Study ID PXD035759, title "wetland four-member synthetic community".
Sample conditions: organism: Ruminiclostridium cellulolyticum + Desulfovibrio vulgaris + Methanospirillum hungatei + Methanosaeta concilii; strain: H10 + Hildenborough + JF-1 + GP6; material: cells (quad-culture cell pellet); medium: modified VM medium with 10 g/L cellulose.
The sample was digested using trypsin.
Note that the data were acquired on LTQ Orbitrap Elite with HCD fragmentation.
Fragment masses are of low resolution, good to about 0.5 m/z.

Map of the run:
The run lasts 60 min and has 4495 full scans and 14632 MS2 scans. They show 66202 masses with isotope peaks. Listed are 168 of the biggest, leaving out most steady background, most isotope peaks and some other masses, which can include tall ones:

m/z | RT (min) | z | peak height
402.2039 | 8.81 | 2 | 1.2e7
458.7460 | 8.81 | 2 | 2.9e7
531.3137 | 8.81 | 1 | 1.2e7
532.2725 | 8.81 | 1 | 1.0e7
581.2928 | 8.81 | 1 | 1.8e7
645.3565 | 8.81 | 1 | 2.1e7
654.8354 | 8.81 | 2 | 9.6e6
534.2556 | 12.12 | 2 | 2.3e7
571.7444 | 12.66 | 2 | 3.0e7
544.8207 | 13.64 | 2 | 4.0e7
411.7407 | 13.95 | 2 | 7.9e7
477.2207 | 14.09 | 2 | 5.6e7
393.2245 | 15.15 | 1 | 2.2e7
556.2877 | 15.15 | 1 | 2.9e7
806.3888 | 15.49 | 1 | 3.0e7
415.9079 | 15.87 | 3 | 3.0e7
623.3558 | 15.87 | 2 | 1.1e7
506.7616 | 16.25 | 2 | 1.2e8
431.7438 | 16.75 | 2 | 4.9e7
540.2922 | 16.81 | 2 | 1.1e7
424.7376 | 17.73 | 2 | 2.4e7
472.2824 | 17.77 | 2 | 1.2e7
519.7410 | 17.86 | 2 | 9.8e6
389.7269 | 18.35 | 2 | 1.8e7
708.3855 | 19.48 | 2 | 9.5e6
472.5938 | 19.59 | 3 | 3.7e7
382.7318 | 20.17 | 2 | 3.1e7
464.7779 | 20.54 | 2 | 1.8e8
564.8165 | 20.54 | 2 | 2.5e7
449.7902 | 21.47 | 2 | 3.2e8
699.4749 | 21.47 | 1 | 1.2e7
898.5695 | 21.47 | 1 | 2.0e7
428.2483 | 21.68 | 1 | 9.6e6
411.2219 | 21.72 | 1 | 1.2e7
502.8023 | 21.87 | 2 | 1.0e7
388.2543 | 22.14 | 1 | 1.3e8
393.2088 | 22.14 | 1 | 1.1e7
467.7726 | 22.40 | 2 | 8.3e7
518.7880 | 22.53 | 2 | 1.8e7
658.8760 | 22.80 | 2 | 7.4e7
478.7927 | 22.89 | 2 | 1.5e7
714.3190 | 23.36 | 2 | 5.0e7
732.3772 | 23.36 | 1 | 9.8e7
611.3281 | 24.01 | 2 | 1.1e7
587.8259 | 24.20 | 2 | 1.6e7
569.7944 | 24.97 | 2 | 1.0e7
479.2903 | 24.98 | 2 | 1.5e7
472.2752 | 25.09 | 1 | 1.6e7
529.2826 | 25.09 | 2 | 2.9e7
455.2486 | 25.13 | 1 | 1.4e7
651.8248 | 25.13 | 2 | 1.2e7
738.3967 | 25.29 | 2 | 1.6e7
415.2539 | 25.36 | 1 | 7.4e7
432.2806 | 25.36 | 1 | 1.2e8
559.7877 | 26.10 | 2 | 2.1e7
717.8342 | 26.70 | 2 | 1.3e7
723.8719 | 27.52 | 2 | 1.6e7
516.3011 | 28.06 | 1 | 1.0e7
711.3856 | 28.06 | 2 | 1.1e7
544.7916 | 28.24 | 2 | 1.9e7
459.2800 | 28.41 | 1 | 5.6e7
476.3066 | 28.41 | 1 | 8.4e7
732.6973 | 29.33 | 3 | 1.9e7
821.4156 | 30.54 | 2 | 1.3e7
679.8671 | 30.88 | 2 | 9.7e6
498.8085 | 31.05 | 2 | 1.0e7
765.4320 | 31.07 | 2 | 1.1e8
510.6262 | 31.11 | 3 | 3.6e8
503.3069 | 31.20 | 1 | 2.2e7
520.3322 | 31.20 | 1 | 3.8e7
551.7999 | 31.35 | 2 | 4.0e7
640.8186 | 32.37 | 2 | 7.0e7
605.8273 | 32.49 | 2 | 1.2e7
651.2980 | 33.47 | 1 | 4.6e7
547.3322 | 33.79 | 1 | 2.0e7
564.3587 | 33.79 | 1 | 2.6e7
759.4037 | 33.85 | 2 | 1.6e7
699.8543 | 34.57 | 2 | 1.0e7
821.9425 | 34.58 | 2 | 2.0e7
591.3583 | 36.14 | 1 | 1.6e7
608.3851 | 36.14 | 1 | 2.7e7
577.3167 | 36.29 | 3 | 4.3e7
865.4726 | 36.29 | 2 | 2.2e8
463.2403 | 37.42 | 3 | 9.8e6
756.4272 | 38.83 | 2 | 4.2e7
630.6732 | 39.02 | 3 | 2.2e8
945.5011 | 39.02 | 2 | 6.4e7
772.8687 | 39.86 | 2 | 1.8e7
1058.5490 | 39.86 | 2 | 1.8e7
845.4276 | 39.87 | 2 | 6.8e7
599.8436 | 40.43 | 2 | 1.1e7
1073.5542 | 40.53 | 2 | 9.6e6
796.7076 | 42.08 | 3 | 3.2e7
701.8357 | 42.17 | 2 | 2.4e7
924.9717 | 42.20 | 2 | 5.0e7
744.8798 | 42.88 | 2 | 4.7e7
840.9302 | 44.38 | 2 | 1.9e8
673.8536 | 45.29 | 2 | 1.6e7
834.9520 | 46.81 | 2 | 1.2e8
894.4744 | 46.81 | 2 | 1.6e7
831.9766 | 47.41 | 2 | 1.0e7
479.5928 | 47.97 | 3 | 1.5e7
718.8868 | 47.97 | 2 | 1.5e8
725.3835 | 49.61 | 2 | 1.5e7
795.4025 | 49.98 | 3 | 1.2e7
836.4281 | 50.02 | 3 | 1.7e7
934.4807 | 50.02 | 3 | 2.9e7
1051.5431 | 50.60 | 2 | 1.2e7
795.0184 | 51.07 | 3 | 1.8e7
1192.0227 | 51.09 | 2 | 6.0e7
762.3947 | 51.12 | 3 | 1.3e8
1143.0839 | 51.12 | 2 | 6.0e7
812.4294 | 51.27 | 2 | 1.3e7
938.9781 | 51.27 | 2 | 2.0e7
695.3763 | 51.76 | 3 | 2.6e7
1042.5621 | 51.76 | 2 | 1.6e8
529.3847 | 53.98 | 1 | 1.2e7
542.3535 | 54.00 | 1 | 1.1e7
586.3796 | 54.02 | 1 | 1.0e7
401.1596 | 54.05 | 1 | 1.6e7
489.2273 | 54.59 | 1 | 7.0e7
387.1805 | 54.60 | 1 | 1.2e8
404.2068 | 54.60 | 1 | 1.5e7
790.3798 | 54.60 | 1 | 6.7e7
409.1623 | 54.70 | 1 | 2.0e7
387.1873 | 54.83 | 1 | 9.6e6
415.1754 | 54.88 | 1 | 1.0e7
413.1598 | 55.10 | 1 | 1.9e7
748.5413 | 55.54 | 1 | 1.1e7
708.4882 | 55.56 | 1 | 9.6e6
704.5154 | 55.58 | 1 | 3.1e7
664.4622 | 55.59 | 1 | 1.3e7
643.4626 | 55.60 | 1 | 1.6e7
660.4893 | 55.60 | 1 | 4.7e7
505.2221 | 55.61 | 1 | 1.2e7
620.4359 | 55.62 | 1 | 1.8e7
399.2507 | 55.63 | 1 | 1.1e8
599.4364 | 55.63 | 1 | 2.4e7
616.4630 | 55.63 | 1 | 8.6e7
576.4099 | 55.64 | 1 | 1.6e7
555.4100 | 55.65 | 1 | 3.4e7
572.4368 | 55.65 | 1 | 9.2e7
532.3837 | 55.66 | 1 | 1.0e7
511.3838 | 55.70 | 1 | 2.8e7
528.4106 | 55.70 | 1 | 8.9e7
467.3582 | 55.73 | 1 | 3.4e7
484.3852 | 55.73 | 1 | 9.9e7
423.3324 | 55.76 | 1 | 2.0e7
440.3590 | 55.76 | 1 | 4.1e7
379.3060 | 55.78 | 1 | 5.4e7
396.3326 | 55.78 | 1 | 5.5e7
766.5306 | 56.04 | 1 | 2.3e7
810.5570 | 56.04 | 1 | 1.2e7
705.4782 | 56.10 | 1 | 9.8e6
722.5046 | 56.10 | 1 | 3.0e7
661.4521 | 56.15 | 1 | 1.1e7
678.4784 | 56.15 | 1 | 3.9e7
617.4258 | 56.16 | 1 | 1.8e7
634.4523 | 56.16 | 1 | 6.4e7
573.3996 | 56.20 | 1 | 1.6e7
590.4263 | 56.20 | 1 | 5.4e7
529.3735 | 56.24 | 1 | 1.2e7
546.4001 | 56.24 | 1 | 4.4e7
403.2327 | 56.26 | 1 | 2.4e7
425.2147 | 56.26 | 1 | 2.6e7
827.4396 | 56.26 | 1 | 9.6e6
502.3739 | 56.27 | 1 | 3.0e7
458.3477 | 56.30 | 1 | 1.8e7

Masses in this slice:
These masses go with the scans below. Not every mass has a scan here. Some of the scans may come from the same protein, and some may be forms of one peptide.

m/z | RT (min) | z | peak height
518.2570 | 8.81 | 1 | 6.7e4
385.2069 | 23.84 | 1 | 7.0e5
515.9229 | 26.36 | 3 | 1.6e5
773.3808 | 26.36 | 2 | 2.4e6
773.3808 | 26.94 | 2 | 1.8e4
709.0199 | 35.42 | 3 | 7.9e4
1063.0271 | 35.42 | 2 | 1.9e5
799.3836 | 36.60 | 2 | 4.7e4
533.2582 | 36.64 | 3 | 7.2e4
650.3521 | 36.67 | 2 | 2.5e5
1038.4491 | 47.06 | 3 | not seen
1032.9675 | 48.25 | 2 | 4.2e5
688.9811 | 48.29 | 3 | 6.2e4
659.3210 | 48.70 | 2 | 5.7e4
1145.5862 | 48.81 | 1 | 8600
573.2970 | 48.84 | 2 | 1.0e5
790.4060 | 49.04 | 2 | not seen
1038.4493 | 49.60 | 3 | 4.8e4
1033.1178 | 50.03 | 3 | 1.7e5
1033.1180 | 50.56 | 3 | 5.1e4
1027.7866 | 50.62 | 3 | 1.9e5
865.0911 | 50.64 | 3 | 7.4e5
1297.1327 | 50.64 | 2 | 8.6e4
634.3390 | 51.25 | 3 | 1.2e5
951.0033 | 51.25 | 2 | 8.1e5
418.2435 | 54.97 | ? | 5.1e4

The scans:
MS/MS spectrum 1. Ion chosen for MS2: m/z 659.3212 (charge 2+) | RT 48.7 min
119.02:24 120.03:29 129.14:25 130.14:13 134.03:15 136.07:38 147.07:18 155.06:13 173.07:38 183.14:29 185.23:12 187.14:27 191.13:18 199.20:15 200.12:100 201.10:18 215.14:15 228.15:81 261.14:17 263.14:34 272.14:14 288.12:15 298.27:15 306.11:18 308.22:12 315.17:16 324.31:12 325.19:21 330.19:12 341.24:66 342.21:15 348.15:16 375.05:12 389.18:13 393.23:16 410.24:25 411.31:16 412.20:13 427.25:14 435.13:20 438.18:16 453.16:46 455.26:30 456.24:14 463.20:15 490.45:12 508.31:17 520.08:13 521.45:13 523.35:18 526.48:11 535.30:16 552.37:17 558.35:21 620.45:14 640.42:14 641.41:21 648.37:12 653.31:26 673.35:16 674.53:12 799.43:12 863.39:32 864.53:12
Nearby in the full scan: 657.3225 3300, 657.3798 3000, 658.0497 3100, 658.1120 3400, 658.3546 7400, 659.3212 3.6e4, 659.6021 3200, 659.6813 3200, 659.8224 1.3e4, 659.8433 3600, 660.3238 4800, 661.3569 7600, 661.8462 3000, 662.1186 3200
Suggested sequence: NLLNPISLM(ox)DGD
Confidence: 0.99
From: Pyruvate:ferredoxin oxidoreductase (Ccel_0016, B8I3S7)
Assigned peaks: 134.03 y1, 173.07 y2-H2O, 191.13 y2, 200.12 a2, 228.15 b2, 288.12 y3-H2O, 306.11 y3, 324.31 b3-NH3, 341.24 b3, 427.25 a4, 435.13 y4-H2O, 438.18 b4-NH3, 453.16 y4, 455.26 b4, 535.30 b5-NH3, 552.37 b5, 648.37 b6-NH3, 653.31 y6, 863.39 y8, 864.53 y8 isotope

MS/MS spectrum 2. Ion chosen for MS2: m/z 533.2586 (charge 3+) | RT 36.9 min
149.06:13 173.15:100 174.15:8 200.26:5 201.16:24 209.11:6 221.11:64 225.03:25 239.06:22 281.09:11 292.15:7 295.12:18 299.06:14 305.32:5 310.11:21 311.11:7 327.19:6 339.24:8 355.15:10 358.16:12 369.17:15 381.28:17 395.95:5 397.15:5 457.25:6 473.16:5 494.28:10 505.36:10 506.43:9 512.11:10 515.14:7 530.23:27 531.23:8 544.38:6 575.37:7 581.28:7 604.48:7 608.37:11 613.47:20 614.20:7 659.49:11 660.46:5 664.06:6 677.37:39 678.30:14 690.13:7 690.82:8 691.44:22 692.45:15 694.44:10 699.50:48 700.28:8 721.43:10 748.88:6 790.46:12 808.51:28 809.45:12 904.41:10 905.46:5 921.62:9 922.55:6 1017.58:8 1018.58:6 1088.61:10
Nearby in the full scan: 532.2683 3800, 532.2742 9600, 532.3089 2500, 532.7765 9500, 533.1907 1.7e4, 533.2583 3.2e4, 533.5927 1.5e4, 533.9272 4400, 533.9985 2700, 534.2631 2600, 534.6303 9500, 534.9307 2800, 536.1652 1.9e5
Suggested sequence: TVATHALNIFGDHSD
Confidence: 0.99
From: Pyruvate:ferredoxin oxidoreductase (Ccel_0016, B8I3S7)
Assigned peaks: 173.15 a2, 201.16 b2, 221.11 y2, 355.15 b4-H2O, 358.16 y3, 473.16 y4, 530.23 y5, 531.23 y5 isotope, 581.28 b6, 604.48 y11-H2O²⁺, 613.47 y11²⁺, 664.06 y12²⁺, 677.37 y6, 678.30 y6 isotope, 694.44 b7, 699.50 y13²⁺, 748.88 y14²⁺, 790.46 y7 or b8-H2O, 808.51 b8, 809.45 b8 isotope, 904.41 y8, 905.46 y8 isotope, 921.62 b9, 922.55 b9 isotope, 1017.58 y9, 1018.58 y9 isotope, 1088.61 y10

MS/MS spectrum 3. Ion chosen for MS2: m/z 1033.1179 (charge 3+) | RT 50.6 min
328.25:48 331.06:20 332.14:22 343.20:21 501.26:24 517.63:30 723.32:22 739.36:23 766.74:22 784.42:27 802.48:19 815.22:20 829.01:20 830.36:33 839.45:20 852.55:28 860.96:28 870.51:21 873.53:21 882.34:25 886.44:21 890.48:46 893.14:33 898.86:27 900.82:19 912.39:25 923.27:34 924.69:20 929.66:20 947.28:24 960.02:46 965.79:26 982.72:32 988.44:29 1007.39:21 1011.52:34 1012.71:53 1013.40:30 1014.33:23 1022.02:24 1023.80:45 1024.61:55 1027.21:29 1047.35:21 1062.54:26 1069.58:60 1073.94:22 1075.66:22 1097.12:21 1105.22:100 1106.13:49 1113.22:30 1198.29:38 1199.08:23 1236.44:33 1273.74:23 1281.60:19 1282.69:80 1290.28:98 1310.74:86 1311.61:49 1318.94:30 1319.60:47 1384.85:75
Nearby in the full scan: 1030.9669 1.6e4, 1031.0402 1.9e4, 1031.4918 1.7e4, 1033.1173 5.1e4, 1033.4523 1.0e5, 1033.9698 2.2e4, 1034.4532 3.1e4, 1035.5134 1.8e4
Suggested sequence: DSQM(ox)GPAWANSLFEDNAEHGYGMQLGQK
Confidence: 0.90
From: Pyruvate:ferredoxin oxidoreductase (Ccel_0016, B8I3S7)
Assigned peaks: 331.06 b3, 332.14 y3, 890.48 b16²⁺, 912.39 y16²⁺, 923.27 y25³⁺, 924.69 y8, 1012.71 y18²⁺, 1027.21 precursor-H2O³⁺, 1069.58 y19²⁺, 1105.22 y20²⁺, 1198.29 y21²⁺, 1310.74 y24²⁺

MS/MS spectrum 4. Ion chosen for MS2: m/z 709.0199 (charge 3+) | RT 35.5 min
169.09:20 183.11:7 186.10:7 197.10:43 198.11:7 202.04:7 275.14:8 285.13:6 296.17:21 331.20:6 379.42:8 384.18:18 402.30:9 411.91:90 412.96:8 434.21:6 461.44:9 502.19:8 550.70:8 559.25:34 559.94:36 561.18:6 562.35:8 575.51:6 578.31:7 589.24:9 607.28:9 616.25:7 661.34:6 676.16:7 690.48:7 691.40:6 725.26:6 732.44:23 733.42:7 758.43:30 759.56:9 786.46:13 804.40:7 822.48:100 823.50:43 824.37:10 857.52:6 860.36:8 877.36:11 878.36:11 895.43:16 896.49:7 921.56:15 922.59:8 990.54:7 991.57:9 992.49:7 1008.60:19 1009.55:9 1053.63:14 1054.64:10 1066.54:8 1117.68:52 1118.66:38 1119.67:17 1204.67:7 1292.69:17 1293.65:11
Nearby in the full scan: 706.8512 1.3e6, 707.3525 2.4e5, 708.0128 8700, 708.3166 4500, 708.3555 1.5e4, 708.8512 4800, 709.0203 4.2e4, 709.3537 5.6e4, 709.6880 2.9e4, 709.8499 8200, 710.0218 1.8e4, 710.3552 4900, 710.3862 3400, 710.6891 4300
Suggested sequence: NSTVSQDYIPVVPM(ox)GTSVSK
Confidence: 0.90
From: Ig domain protein group 2 domain protein (Ccel_2358, B8I5F6)
Assigned peaks: 275.14 a3, 285.13 b3-H2O, 384.18 b4-H2O, 402.30 b4, 411.91 y8²⁺, 461.44 y9²⁺, 559.25 y11²⁺, 578.31 y6, 732.44 b7, 733.42 b7 isotope, 804.40 y8-H2O, 822.48 y8, 823.50 y8 isotope, 877.36 b8-H2O, 878.36 b8-NH3, 895.43 b8, 896.49 b8 isotope, 921.56 y9, 922.59 y9 isotope, 991.57 b9-NH3, 992.49 b9-NH3 isotope, 1008.60 b9, 1009.55 b9 isotope, 1117.68 y11, 1118.66 y11 isotope, 1204.67 b11

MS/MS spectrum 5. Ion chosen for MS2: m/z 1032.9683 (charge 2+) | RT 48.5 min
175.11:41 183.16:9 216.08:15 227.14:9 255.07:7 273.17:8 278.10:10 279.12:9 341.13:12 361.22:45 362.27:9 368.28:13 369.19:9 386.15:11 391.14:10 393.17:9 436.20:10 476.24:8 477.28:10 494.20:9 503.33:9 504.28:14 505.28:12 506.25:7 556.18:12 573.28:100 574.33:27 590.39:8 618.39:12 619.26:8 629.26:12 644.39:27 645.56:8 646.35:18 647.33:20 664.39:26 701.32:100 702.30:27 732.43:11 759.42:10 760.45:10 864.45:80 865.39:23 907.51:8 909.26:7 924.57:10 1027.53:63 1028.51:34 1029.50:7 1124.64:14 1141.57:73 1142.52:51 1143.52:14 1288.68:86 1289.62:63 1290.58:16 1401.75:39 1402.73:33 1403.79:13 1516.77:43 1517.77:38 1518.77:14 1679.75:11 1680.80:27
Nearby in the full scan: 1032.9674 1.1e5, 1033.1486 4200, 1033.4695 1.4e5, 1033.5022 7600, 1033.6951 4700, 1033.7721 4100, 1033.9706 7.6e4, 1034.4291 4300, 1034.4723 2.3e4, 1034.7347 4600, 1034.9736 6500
Suggested sequence: LGTNYDLFNYYGAPDADR
Confidence: 0.99
From: Pyruvate:ferredoxin oxidoreductase (Ccel_0016, B8I3S7)
Assigned peaks: 175.11 y1, 255.07 b3-NH3, 273.17 y2-NH3, 361.22 y3, 362.27 y3 isotope, 368.28 b4-H2O, 386.15 b4, 476.24 y4, 573.28 y5, 574.33 y5 isotope, 644.39 y6, 645.56 y6 isotope, 646.35 b6-H2O, 647.33 b6-NH3, 664.39 b6, 701.32 y7, 702.30 y7 isotope, 759.42 b7-H2O, 864.45 y8, 865.39 y8 isotope, 907.51 b8-NH3, 924.57 b8, 1027.53 y9, 1028.51 y9 isotope, 1141.57 y10, 1142.52 y10 isotope, 1288.68 y11, 1289.62 y11 isotope, 1401.75 y12, 1402.73 y12 isotope, 1516.77 y13, 1517.77 y13 isotope, 1679.75 y14

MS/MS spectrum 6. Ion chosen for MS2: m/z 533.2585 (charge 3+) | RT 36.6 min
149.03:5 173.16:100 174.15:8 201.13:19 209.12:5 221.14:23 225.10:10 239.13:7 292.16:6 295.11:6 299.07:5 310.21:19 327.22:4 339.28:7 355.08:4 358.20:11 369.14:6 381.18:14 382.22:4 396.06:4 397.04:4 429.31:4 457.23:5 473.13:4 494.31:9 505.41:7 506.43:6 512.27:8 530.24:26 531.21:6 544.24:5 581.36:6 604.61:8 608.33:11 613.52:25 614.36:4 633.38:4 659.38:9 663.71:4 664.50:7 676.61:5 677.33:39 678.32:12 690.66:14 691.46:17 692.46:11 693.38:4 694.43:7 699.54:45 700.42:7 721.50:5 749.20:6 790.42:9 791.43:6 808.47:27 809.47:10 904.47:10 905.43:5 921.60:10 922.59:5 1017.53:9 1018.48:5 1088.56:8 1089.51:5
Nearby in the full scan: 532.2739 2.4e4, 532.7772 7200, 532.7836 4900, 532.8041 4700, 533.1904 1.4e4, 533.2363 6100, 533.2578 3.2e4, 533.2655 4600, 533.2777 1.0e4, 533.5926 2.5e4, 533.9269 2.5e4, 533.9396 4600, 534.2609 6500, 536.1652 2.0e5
The same precursor as scan 2 and at about the same time. Recurring here: that scan's y4, y5, y6, y8, y9, y10, y11²⁺ and y13²⁺.
Suggested sequence: TVATHALNIFGDHSD
Confidence: 0.99
From: Pyruvate:ferredoxin oxidoreductase (Ccel_0016, B8I3S7)
Assigned peaks: 173.16 a2, 201.13 b2, 221.14 y2, 358.20 y3, 473.13 y4, 512.27 y5-H2O, 530.24 y5, 531.21 y5 isotope, 581.36 b6, 613.52 y11²⁺, 659.38 y6-H2O, 677.33 y6, 678.32 y6 isotope, 694.43 b7, 699.54 y13²⁺, 790.42 y7, 808.47 b8, 809.47 b8 isotope, 904.47 y8, 905.43 y8 isotope, 921.60 b9, 922.59 b9 isotope, 1017.53 y9, 1018.48 y9 isotope, 1088.56 y10, 1089.51 y10 isotope

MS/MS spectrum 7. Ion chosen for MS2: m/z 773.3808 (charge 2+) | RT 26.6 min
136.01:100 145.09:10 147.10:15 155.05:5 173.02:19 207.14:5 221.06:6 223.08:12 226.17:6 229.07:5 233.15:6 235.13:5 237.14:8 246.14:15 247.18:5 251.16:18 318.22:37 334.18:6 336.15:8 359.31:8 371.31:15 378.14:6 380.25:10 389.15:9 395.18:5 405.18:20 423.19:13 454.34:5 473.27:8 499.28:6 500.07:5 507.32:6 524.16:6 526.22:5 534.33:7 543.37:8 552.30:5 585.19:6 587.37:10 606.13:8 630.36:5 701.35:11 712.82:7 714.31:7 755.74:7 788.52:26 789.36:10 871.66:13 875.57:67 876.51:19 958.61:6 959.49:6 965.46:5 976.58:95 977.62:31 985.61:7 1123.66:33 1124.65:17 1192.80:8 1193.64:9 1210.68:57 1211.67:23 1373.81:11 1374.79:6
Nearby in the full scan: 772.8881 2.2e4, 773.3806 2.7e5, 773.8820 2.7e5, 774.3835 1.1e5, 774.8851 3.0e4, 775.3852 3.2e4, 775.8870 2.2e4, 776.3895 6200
Suggested sequence: ATYSFTSSNNNIVK
Confidence: 0.99
From: Ig domain protein group 2 domain protein (Ccel_2358, B8I5F6)
Assigned peaks: 136.01 imm Y, 145.09 a2, 147.10 y1, 155.05 b2-H2O, 173.02 b2, 229.07 y2-NH3, 246.14 y2, 318.22 b3-H2O, 336.15 b3, 359.31 y3, 405.18 b4-H2O, 423.19 b4, 473.27 y4, 552.30 b5-H2O, 587.37 y5, 606.13 y11²⁺, 701.35 y6, 788.52 y7, 789.36 y7 isotope, 875.57 y8, 876.51 y8 isotope, 958.61 y9-H2O, 959.49 b9, 976.58 y9, 977.62 y9 isotope, 1123.66 y10, 1124.65 y10 isotope, 1192.80 y11-H2O, 1193.64 y11-NH3, 1210.68 y11, 1211.67 y11 isotope, 1373.81 y12, 1374.79 y12 isotope

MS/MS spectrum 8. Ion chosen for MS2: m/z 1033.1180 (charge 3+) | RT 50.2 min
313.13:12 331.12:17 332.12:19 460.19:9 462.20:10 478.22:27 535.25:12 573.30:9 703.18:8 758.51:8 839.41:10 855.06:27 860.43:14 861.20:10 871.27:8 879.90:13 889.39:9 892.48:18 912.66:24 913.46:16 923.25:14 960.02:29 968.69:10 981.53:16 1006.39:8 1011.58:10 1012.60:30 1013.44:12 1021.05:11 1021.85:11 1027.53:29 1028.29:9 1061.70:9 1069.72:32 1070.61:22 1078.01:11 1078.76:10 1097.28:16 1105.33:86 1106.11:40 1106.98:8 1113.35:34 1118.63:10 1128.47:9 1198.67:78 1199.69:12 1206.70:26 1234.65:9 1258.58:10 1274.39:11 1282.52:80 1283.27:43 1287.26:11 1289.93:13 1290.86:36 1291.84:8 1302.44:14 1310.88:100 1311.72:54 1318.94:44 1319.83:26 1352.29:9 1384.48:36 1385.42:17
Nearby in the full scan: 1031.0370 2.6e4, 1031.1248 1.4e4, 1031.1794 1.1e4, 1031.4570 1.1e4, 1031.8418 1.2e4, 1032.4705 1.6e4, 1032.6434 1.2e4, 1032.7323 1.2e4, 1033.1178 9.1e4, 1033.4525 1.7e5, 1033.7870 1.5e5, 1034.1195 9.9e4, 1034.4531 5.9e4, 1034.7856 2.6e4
Same precursor as scan 3 and at about the same time. Shared peaks include scan 3's b3, y3, y16²⁺, y18²⁺, y19²⁺, y20²⁺, y24²⁺ and y25³⁺.
Suggested sequence: DSQM(ox)GPAWANSLFEDNAEHGYGMQLGQK
Confidence: 0.99
From: Pyruvate:ferredoxin oxidoreductase (Ccel_0016, B8I3S7)
Assigned peaks: 313.13 b3-H2O, 331.12 b3, 332.12 y3, 460.19 b4-H2O, 478.22 b4, 535.25 b5, 573.30 y5, 703.18 b7, 871.27 b8-H2O, 889.39 b8, 912.66 y16²⁺, 923.25 y25³⁺, 981.53 y9, 1012.60 y18²⁺, 1069.72 y19²⁺, 1105.33 y20²⁺, 1118.63 y10, 1274.39 b12, 1282.52 y23²⁺, 1310.88 y24²⁺, 1384.48 y25²⁺

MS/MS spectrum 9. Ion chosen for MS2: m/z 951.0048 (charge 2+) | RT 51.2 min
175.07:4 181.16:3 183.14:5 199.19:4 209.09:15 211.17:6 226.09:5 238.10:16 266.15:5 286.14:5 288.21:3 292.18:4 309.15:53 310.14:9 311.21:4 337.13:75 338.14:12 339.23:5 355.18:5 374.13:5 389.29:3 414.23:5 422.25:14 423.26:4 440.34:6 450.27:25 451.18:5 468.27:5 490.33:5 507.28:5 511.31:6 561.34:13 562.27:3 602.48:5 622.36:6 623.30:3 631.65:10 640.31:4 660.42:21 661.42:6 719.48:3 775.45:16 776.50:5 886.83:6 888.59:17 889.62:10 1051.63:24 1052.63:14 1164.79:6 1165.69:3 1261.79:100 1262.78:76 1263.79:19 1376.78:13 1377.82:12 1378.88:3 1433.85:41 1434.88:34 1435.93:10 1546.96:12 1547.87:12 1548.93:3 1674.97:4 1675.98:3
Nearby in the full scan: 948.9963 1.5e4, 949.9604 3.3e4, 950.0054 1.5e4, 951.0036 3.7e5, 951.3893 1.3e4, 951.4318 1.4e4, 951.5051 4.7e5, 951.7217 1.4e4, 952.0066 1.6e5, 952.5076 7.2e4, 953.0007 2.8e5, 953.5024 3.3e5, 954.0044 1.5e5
Suggested sequence: EPGALGDPLYLDVATTLR
Confidence: 0.99
From: Pyruvate:ferredoxin oxidoreductase (Ccel_0016, B8I3S7)
Assigned peaks: 175.07 y1, 199.19 a2, 209.09 b2-H2O, 266.15 b3-H2O, 288.21 y2, 337.13 b4-H2O, 355.18 b4, 389.29 y3, 440.34 a5, 450.27 b5-H2O, 451.18 b5-H2O isotope, 468.27 b5, 490.33 y4, 507.28 b6-H2O, 561.34 y5, 562.27 y5 isotope, 622.36 b7-H2O, 631.65 y11²⁺, 640.31 b7, 660.42 y6, 661.42 y6 isotope, 719.48 b8-H2O, 775.45 y7, 776.50 y7 isotope, 888.59 y8, 889.62 y8 isotope, 1051.63 y9, 1052.63 y9 isotope, 1164.79 y10, 1165.69 y10 isotope, 1261.79 y11, 1262.78 y11 isotope, 1376.78 y12, 1377.82 y12 isotope, 1433.85 y13, 1434.88 y13 isotope, 1546.96 y14, 1547.87 y14 isotope, 1674.97 y16, 1675.98 y16 isotope

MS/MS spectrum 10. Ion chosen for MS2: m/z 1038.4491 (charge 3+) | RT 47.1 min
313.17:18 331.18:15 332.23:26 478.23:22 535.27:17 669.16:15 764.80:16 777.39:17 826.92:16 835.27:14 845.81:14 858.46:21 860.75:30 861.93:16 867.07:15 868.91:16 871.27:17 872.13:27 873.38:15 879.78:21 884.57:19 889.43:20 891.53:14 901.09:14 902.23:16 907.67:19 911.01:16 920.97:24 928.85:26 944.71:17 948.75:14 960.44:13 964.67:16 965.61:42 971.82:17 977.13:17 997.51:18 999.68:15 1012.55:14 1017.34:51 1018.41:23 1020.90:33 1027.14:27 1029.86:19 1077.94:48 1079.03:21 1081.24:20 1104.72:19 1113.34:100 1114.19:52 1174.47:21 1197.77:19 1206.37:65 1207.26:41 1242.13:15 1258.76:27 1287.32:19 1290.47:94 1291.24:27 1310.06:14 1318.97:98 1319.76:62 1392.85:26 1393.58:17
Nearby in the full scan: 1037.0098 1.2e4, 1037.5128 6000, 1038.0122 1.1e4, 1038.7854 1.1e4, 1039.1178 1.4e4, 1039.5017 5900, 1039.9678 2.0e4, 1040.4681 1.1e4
Against scan 8, the neutral mass is about 15.99 Da heavier. The peaks in common include scan 8's b3, b4, b5, b8 and y3. Shifted by that mass, divided by the ion's charge: that scan's y9 to 997.51, y18²⁺ to 1020.90, y19²⁺ to 1077.94, y20²⁺ to 1113.34, y23²⁺ to 1290.47.
Suggested sequence: DSQM(ox)GPAWANSLFEDNAEHGYGM(ox)QLGQK
Confidence: 0.90
From: Pyruvate:ferredoxin oxidoreductase (Ccel_0016, B8I3S7)
Assigned peaks: 313.17 b3-H2O, 331.18 b3, 332.23 y3, 478.23 b4, 535.27 b5, 777.39 y7, 860.75 y23³⁺, 871.27 b8-H2O, 889.43 b8, 960.44 b9, 977.13 y17²⁺, 997.51 y9, 1020.90 y18²⁺, 1077.94 y19²⁺, 1113.34 y20²⁺, 1206.37 y21²⁺, 1290.47 y23²⁺, 1318.97 y24²⁺, 1393.58 a13

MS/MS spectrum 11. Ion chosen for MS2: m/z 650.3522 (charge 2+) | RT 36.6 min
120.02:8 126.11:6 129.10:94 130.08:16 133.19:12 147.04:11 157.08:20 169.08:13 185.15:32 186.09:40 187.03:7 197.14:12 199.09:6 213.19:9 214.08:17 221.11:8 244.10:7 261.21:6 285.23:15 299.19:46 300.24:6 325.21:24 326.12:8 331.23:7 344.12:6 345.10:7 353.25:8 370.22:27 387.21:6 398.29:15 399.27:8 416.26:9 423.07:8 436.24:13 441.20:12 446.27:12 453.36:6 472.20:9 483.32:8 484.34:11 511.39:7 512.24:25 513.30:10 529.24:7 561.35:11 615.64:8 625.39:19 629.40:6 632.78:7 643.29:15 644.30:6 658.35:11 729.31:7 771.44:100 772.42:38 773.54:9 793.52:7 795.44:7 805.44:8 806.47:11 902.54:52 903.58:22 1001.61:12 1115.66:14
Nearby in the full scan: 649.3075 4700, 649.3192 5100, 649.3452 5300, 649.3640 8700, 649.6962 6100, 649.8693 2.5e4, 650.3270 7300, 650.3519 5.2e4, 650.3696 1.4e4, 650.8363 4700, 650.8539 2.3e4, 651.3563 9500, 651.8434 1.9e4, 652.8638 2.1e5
Suggested sequence: LANVMPIDDAIK
Confidence: 0.99
From: Pyruvate:ferredoxin oxidoreductase (Ccel_0016, B8I3S7)
Assigned peaks: 129.10 y1-H2O, 147.04 y1, 157.08 a2, 185.15 b2, 299.19 b3, 331.23 y3, 370.22 a4, 398.29 b4, 446.27 y4, 511.39 b5-H2O, 512.24 b5-NH3, 513.30 b5-NH3 isotope, 529.24 b5, 561.35 y5, 771.44 y7, 772.42 y7 isotope, 902.54 y8, 903.58 y8 isotope, 1001.61 y9, 1115.66 y10

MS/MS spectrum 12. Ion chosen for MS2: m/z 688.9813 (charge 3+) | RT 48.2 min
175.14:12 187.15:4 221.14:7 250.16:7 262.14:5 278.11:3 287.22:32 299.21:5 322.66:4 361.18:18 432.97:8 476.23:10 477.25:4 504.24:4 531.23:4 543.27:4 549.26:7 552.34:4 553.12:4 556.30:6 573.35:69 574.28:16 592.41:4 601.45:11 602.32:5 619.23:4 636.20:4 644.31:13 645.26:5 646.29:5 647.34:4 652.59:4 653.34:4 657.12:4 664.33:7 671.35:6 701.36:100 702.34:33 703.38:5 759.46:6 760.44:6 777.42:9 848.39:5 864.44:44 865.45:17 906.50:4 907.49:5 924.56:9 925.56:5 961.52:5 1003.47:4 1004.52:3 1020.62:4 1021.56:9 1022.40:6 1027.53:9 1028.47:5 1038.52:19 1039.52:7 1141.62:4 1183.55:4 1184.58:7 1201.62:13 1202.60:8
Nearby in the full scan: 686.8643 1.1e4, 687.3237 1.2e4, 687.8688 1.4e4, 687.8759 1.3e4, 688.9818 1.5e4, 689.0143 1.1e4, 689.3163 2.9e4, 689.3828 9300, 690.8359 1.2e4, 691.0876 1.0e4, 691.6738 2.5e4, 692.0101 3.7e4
The same neutral mass as scan 5, in a different charge state and at about the same time. Recurring here: scan 5's y3, y4, y5, y6, y7, y8, y9 and y10.
Suggested sequence: LGTNYDLFNYYGAPDADR
Confidence: 0.99
From: Pyruvate:ferredoxin oxidoreductase (Ccel_0016, B8I3S7)
Assigned peaks: 175.14 y1, 287.22 y5²⁺, 322.66 y6²⁺, 361.18 y3, 476.23 y4, 477.25 y4 isotope, 549.26 b5, 556.30 y5-NH3, 573.35 y5, 574.28 y5 isotope, 601.45 b10²⁺, 644.31 y6, 645.26 y6 isotope, 646.29 b6-H2O, 664.33 b6, 701.36 y7, 702.34 y7 isotope, 760.44 b7-NH3, 777.42 b7, 864.44 y8, 865.45 y8 isotope, 906.50 b8-H2O, 907.49 b8-NH3, 924.56 b8, 925.56 b8 isotope, 1021.56 b9-NH3, 1022.40 b9-NH3 isotope, 1027.53 y9, 1028.47 y9 isotope, 1038.52 b9, 1039.52 b9 isotope, 1141.62 y10, 1183.55 b10-H2O, 1184.58 b10-NH3, 1201.62 b10, 1202.60 b10 isotope

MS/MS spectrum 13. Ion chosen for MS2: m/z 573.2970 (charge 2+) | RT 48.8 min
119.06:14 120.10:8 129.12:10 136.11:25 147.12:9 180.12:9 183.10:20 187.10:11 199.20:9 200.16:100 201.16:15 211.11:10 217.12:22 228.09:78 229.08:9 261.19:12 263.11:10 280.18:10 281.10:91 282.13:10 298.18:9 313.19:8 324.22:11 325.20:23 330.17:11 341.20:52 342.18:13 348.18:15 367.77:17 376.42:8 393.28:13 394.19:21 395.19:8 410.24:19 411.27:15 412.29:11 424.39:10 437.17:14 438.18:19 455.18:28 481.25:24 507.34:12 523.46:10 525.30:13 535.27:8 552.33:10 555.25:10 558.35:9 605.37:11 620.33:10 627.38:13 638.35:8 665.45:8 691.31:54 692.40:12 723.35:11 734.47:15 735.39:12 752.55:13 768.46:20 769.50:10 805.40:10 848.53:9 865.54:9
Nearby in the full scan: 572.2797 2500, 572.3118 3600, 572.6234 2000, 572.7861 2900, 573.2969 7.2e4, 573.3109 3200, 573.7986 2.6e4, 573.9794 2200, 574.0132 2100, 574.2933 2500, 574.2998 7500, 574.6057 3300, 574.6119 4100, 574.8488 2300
Compared with scan 1, this peptide measures about 172.05 Da lighter. The peaks in common include that scan's b2, b3, b4 and b5. Moved by the same mass: that scan's y4 to 281.10 (y2 here), y6 to 481.25 (y4 here), y8 to 691.31 (y6 here).
Suggested sequence: NLLNPISLM(ox)D
Confidence: 0.99
From: Pyruvate:ferredoxin oxidoreductase (Ccel_0016, B8I3S7)
Assigned peaks: 200.16 a2, 211.11 b2-NH3, 228.09 b2, 263.11 y2-H2O, 281.10 y2, 313.19 a3, 324.22 b3-NH3, 341.20 b3, 394.19 y3, 437.17 b4-H2O, 438.18 b4-NH3, 455.18 b4, 481.25 y4, 535.27 b5-NH3, 552.33 b5, 665.45 b6, 691.31 y6, 692.40 y6 isotope, 805.40 y7, 848.53 b8-NH3, 865.54 b8

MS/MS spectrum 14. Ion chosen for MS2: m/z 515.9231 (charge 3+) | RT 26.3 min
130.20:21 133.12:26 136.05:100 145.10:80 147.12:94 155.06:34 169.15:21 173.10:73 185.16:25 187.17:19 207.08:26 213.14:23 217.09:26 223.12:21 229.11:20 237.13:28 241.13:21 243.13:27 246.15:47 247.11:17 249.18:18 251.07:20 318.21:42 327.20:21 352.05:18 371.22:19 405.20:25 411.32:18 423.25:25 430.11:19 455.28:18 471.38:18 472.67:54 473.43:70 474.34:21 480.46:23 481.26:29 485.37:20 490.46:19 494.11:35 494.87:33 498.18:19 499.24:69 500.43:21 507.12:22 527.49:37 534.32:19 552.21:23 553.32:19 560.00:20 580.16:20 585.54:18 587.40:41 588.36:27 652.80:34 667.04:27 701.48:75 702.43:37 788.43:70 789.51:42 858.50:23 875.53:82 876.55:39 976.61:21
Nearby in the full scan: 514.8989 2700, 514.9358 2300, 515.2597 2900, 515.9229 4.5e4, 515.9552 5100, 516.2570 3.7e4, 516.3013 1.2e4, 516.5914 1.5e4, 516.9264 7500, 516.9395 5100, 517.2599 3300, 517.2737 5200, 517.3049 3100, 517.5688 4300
The same neutral mass as scan 7, in a different charge state and at about the same time. The peaks in common include that scan's y1, y2, y4, y5, y6, y7, y8 and y9.
Suggested sequence: ATYSFTSSNNNIVK
Confidence: 0.99
From: Ig domain protein group 2 domain protein (Ccel_2358, B8I5F6)
Assigned peaks: 136.05 imm Y, 145.10 a2, 147.12 y1, 155.06 b2-H2O, 173.10 b2, 246.15 y2, 318.21 b3-H2O, 405.20 b4-H2O, 423.25 b4, 455.28 y4-H2O, 471.38 b9-H2O²⁺, 473.43 y4, 474.34 y4 isotope, 480.46 b9²⁺ or y9-NH3²⁺, 587.40 y5, 701.48 y6, 702.43 y6 isotope, 788.43 y7, 789.51 y7 isotope, 858.50 y8-NH3, 875.53 y8, 876.55 y8 isotope, 976.61 y9

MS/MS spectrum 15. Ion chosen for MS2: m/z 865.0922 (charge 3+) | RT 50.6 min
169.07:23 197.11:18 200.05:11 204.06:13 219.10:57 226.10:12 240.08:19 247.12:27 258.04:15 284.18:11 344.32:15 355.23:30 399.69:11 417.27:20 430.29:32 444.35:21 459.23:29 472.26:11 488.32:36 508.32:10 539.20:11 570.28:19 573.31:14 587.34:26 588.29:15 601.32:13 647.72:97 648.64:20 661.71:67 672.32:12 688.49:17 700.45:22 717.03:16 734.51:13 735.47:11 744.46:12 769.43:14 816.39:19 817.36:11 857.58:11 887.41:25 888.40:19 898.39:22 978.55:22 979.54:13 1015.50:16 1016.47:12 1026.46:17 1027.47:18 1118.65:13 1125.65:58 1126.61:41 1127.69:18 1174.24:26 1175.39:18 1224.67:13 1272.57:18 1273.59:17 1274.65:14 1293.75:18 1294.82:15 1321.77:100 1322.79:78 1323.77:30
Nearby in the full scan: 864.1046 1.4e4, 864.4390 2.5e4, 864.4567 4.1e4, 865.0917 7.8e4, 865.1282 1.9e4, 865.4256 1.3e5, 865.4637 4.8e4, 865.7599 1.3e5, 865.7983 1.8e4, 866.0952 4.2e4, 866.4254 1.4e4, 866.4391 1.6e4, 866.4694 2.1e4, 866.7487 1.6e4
Suggested sequence: M(ox)VPQESQAQEQPVFDYLVANVGK
Confidence: 0.99
From: Pyruvate:ferredoxin oxidoreductase (Ccel_0016, B8I3S7)
Assigned peaks: 204.06 y2, 219.10 a2, 247.12 b2, 344.32 b3, 417.27 y4, 444.35 b8²⁺ or a4, 472.26 b4, 488.32 y5, 587.34 y6, 601.32 b5, 661.71 y12²⁺, 700.45 y7, 816.39 b7, 817.36 b7 isotope, 887.41 b8, 978.55 y9, 979.54 y9 isotope, 1015.50 b9, 1016.47 b9 isotope, 1125.65 y10, 1126.61 y10 isotope, 1174.24 y21²⁺, 1224.67 y11, 1272.57 b11, 1273.59 b11 isotope, 1321.77 y12, 1322.79 y12 isotope

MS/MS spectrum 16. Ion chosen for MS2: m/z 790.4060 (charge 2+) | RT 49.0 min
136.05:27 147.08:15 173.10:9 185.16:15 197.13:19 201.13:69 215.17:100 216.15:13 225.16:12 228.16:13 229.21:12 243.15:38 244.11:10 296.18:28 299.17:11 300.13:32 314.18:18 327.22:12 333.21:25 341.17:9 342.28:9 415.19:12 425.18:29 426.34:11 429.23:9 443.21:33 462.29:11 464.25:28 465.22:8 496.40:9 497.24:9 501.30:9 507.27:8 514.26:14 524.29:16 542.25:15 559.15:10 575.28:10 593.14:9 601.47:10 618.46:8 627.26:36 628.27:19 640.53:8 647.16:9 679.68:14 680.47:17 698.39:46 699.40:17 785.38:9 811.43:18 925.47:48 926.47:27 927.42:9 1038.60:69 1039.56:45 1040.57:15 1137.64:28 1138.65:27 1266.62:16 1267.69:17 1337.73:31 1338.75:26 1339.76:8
Suggested sequence: EIAEVINLAYMGEK
Confidence: 0.99
From: Ribosomal protein uS12 methylthiotransferase RimO (rimO, B8I7D4)
Assigned peaks: 136.05 imm Y, 147.08 y1, 215.17 a2, 225.16 b2-H2O, 243.15 b2, 296.18 b3-H2O, 314.18 b3, 333.21 y3, 415.19 a4, 425.18 b4-H2O, 426.34 b4-H2O isotope, 443.21 b4, 464.25 y4, 465.22 y4 isotope, 514.26 a5, 524.29 b5-H2O, 542.25 b5, 627.26 y5, 628.27 y5 isotope, 698.39 y6, 699.40 y6 isotope, 811.43 y7, 925.47 y8, 926.47 y8 isotope, 1038.60 y9, 1039.56 y9 isotope, 1137.64 y10, 1266.62 y11, 1337.73 y12, 1338.75 y12 isotope

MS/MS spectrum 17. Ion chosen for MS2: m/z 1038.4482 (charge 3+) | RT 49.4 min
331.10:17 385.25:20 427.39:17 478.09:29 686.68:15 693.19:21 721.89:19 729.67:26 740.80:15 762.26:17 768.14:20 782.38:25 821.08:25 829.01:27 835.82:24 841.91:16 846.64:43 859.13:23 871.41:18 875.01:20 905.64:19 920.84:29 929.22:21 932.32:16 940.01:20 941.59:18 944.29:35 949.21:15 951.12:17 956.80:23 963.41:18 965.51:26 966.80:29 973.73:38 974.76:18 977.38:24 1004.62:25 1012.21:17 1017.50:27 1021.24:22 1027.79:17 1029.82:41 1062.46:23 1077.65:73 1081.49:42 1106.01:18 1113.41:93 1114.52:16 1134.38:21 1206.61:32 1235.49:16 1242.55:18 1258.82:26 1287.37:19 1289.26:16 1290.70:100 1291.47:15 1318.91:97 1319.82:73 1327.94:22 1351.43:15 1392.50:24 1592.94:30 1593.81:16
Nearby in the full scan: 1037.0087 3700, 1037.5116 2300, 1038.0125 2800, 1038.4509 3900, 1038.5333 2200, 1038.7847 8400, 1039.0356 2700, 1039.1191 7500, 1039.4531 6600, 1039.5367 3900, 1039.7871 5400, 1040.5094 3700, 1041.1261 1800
The same precursor as scan 10, but 2 min later. Shared peaks include scan 10's b3, b4, y17²⁺, y19²⁺, y20²⁺ and y24²⁺.
Suggested sequence: DSQM(ox)GPAWANSLFEDNAEHGYGM(ox)QLGQK
Confidence: 0.90
From: Pyruvate:ferredoxin oxidoreductase (Ccel_0016, B8I3S7)
Assigned peaks: 331.10 b3, 478.09 b4, 782.38 y14²⁺, 846.64 y15²⁺, 871.41 b8-H2O, 920.84 y16²⁺, 977.38 y17²⁺, 1077.65 y19²⁺, 1113.41 y20²⁺, 1134.38 y10, 1318.91 y24²⁺, 1392.50 y25²⁺

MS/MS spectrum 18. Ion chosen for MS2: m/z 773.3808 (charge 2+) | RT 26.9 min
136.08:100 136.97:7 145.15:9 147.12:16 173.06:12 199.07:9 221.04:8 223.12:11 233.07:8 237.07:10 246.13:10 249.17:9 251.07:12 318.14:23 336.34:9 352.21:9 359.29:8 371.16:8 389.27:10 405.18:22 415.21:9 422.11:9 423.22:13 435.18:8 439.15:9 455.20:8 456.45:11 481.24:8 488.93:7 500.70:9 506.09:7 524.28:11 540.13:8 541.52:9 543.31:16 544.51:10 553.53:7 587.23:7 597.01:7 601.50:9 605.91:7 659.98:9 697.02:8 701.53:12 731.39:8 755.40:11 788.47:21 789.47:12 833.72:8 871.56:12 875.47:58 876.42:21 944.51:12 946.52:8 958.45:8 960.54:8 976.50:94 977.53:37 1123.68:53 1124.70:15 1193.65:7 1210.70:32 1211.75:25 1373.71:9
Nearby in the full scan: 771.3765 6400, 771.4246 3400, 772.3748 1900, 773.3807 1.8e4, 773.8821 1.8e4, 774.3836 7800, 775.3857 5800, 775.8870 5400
Same precursor as scan 7 and at about the same time. The peaks in common include that scan's y6, y7, y8, y9, y10, y11, y11²⁺ and y12.
Suggested sequence: ATYSFTSSNNNIVK
Confidence: 0.99
From: Ig domain protein group 2 domain protein (Ccel_2358, B8I5F6)
Assigned peaks: 136.08 imm Y, 145.15 a2, 147.12 y1, 173.06 b2, 246.13 y2, 318.14 b3-H2O, 359.29 y3, 405.18 b4-H2O, 423.22 b4, 455.20 y4-H2O, 488.93 y9²⁺, 553.53 y10-H2O²⁺, 587.23 y5, 597.01 y11-H2O²⁺, 605.91 y11²⁺, 701.53 y6, 788.47 y7, 789.47 y7 isotope, 875.47 y8, 876.42 y8 isotope, 976.50 y9, 977.53 y9 isotope, 1123.68 y10, 1124.70 y10 isotope, 1193.65 y11-NH3, 1210.70 y11, 1211.75 y11 isotope, 1373.71 y12

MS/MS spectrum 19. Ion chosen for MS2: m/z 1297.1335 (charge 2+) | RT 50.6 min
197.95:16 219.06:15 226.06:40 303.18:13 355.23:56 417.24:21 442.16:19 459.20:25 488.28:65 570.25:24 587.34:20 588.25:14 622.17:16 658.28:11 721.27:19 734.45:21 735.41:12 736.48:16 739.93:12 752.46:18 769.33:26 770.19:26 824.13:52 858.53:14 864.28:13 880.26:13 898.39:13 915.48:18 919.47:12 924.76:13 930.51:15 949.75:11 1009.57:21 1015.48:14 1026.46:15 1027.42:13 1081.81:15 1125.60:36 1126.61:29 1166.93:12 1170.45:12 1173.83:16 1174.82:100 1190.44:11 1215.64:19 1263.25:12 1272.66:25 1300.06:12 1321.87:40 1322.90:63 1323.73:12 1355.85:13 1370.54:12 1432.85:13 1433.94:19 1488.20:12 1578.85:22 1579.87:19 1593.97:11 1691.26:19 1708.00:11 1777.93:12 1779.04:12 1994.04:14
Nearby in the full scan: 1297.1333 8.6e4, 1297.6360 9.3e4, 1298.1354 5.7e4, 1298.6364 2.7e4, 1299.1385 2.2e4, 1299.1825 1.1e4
The same neutral mass as scan 15, in a different charge state and at about the same time. Shared peaks include that scan's b9, b11, y4, y5, y6, y10 and y12.
Suggested sequence: M(ox)VPQESQAQEQPVFDYLVANVGK
Confidence: 0.90
From: Pyruvate:ferredoxin oxidoreductase (Ccel_0016, B8I3S7)
Assigned peaks: 219.06 a2, 303.18 y3, 417.24 y4, 488.28 y5, 570.25 y6-NH3, 587.34 y6, 1015.48 b9, 1125.60 y10, 1126.61 y10 isotope, 1272.66 b11, 1321.87 y12, 1432.85 y13-NH3, 1578.85 y14, 1579.87 y14 isotope, 1777.93 y16, 1779.04 y16 isotope

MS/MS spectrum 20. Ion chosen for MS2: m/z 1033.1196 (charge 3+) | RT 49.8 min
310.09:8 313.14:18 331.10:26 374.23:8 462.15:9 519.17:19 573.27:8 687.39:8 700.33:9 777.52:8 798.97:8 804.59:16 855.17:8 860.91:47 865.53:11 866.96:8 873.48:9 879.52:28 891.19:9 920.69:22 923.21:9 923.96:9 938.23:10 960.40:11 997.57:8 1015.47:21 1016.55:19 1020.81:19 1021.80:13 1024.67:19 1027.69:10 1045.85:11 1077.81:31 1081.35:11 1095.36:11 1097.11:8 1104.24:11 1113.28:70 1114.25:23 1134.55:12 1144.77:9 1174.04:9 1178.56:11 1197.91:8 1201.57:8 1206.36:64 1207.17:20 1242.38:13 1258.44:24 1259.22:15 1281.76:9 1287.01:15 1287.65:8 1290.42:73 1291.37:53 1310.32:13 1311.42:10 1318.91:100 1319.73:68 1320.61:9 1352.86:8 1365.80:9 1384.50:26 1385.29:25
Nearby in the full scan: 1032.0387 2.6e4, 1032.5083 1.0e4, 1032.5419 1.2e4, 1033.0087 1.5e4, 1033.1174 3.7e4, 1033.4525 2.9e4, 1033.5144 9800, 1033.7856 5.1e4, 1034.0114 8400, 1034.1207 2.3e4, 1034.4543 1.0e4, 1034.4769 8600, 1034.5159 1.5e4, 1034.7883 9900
Same precursor as scan 8 and at about the same time. A modification may sit on another residue here, which would move the fragments between the two sites. Recurring here: scan 8's b3, y5 and y25²⁺.
Suggested sequence: DSQMGPAWANSLFEDNAEHGYGM(ox)QLGQK
Confidence: 0.90
From: Pyruvate:ferredoxin oxidoreductase (Ccel_0016, B8I3S7)
Assigned peaks: 313.14 b3-H2O, 331.10 b3, 462.15 b4, 519.17 b5, 573.27 y5, 687.39 b7, 777.52 y7, 804.59 y21³⁺, 873.48 b8 or b16-H2O²⁺, 879.52 y24³⁺, 920.69 y16²⁺, 997.57 y9, 1020.81 y18²⁺, 1077.81 y19²⁺, 1113.28 y20²⁺, 1134.55 y10, 1206.36 y21²⁺, 1258.44 b12, 1290.42 y23²⁺, 1318.91 y24²⁺, 1384.50 y25²⁺

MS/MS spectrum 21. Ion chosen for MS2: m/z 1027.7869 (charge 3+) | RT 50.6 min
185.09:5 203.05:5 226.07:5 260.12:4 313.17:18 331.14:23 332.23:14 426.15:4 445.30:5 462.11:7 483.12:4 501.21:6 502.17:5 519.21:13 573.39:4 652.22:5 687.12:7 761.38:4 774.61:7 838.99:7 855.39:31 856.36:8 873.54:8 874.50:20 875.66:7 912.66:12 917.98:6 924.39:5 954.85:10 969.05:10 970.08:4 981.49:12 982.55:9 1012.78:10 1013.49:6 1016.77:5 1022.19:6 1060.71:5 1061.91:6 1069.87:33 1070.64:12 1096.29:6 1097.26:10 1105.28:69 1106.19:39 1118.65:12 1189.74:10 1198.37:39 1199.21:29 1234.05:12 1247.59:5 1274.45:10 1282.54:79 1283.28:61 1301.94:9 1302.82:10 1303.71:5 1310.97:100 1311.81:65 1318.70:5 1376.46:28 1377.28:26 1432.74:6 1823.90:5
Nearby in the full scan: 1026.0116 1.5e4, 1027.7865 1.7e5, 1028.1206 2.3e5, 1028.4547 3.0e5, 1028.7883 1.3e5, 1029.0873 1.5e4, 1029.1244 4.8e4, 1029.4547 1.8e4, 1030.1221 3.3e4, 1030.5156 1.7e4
Compared with scan 3, this peptide measures about 15.99 Da lighter. Recurring here: that scan's y3, y8, y16²⁺, y18²⁺, y19²⁺, y20²⁺, y21²⁺ and y24²⁺.
Suggested sequence: DSQMGPAWANSLFEDNAEHGYGMQLGQK
Confidence: 0.99
From: Pyruvate:ferredoxin oxidoreductase (Ccel_0016, B8I3S7)
Assigned peaks: 185.09 b2-H2O, 203.05 b2, 260.12 b5²⁺, 313.17 b3-H2O, 331.14 b3, 332.23 y3, 445.30 y4, 462.11 b4, 501.21 b5-H2O, 519.21 b5, 573.39 y5, 761.38 y7, 774.61 y14²⁺, 838.99 y15²⁺, 855.39 b8-H2O or y23³⁺, 912.66 y16²⁺, 924.39 y8, 954.85 y26-H2O³⁺ or y26-NH3³⁺, 969.05 y17²⁺, 981.49 y9, 1012.78 y18²⁺, 1060.71 y19-H2O²⁺, 1069.87 y19²⁺, 1105.28 y20²⁺, 1118.65 y10, 1189.74 b22²⁺, 1198.37 y21²⁺, 1234.05 y22²⁺, 1247.59 y11, 1282.54 y23²⁺, 1301.94 y24-H2O²⁺ or y24-NH3²⁺, 1310.97 y24²⁺, 1318.70 y12, 1376.46 y25²⁺, 1432.74 y13, 1823.90 y16

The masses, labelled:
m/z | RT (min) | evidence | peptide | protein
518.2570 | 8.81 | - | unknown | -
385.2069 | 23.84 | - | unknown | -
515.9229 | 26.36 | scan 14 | ATYSFTSSNNNIVK | Ig domain protein group 2 domain protein (B8I5F6)
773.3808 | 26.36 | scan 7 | ATYSFTSSNNNIVK | Ig domain protein group 2 domain protein (B8I5F6)
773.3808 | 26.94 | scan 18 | ATYSFTSSNNNIVK | Ig domain protein group 2 domain protein (B8I5F6)
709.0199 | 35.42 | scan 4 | NSTVSQDYIPVVPM(ox)GTSVSK | Ig domain protein group 2 domain protein (B8I5F6)
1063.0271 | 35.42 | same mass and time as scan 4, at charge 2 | NSTVSQDYIPVVPM(ox)GTSVSK | Ig domain protein group 2 domain protein (B8I5F6)
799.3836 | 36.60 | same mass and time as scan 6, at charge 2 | TVATHALNIFGDHSD | Pyruvate:ferredoxin oxidoreductase (B8I3S7)
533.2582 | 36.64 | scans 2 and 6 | TVATHALNIFGDHSD | Pyruvate:ferredoxin oxidoreductase (B8I3S7)
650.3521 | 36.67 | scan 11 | LANVMPIDDAIK | Pyruvate:ferredoxin oxidoreductase (B8I3S7)
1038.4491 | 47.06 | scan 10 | DSQM(ox)GPAWANSLFEDNAEHGYGM(ox)QLGQK | Pyruvate:ferredoxin oxidoreductase (B8I3S7)
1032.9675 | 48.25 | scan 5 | LGTNYDLFNYYGAPDADR | Pyruvate:ferredoxin oxidoreductase (B8I3S7)
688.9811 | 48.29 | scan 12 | LGTNYDLFNYYGAPDADR | Pyruvate:ferredoxin oxidoreductase (B8I3S7)
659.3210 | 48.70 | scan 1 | NLLNPISLM(ox)DGD | Pyruvate:ferredoxin oxidoreductase (B8I3S7)
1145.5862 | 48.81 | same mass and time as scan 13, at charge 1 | NLLNPISLM(ox)D | Pyruvate:ferredoxin oxidoreductase (B8I3S7)
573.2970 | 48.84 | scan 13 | NLLNPISLM(ox)D | Pyruvate:ferredoxin oxidoreductase (B8I3S7)
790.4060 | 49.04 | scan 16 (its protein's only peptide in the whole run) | EIAEVINLAYMGEK | rimO (rests on one peptide)
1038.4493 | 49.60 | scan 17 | DSQM(ox)GPAWANSLFEDNAEHGYGM(ox)QLGQK | Pyruvate:ferredoxin oxidoreductase (B8I3S7)
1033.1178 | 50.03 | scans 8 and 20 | DSQM(ox)GPAWANSLFEDNAEHGYGMQLGQK | Pyruvate:ferredoxin oxidoreductase (B8I3S7)
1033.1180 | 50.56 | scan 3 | DSQM(ox)GPAWANSLFEDNAEHGYGMQLGQK | Pyruvate:ferredoxin oxidoreductase (B8I3S7)
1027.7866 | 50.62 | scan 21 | DSQMGPAWANSLFEDNAEHGYGMQLGQK | Pyruvate:ferredoxin oxidoreductase (B8I3S7)
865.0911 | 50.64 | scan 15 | M(ox)VPQESQAQEQPVFDYLVANVGK | Pyruvate:ferredoxin oxidoreductase (B8I3S7)
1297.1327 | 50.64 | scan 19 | M(ox)VPQESQAQEQPVFDYLVANVGK | Pyruvate:ferredoxin oxidoreductase (B8I3S7)
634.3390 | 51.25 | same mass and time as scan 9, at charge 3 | EPGALGDPLYLDVATTLR | Pyruvate:ferredoxin oxidoreductase (B8I3S7)
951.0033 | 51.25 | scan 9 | EPGALGDPLYLDVATTLR | Pyruvate:ferredoxin oxidoreductase (B8I3S7)
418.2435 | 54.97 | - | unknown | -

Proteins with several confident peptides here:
- Scans 1, 2, 3, 5, 6, 8, 9, 10, 11, 12, 13, 15, 17, 19, 20 and 21: 8 peptides of Pyruvate:ferredoxin oxidoreductase (Ccel_0016, B8I3S7). These scans cover residues 115-129, 254-271, 332-349, 571-582, 647-658, 771-793 and 865-892 of its 1183 residues.
- Scans 4, 7, 14 and 18: 2 peptides of Ig domain protein group 2 domain protein (Ccel_2358, B8I5F6). These scans cover residues 76-89 and 131-150 of its 400 residues.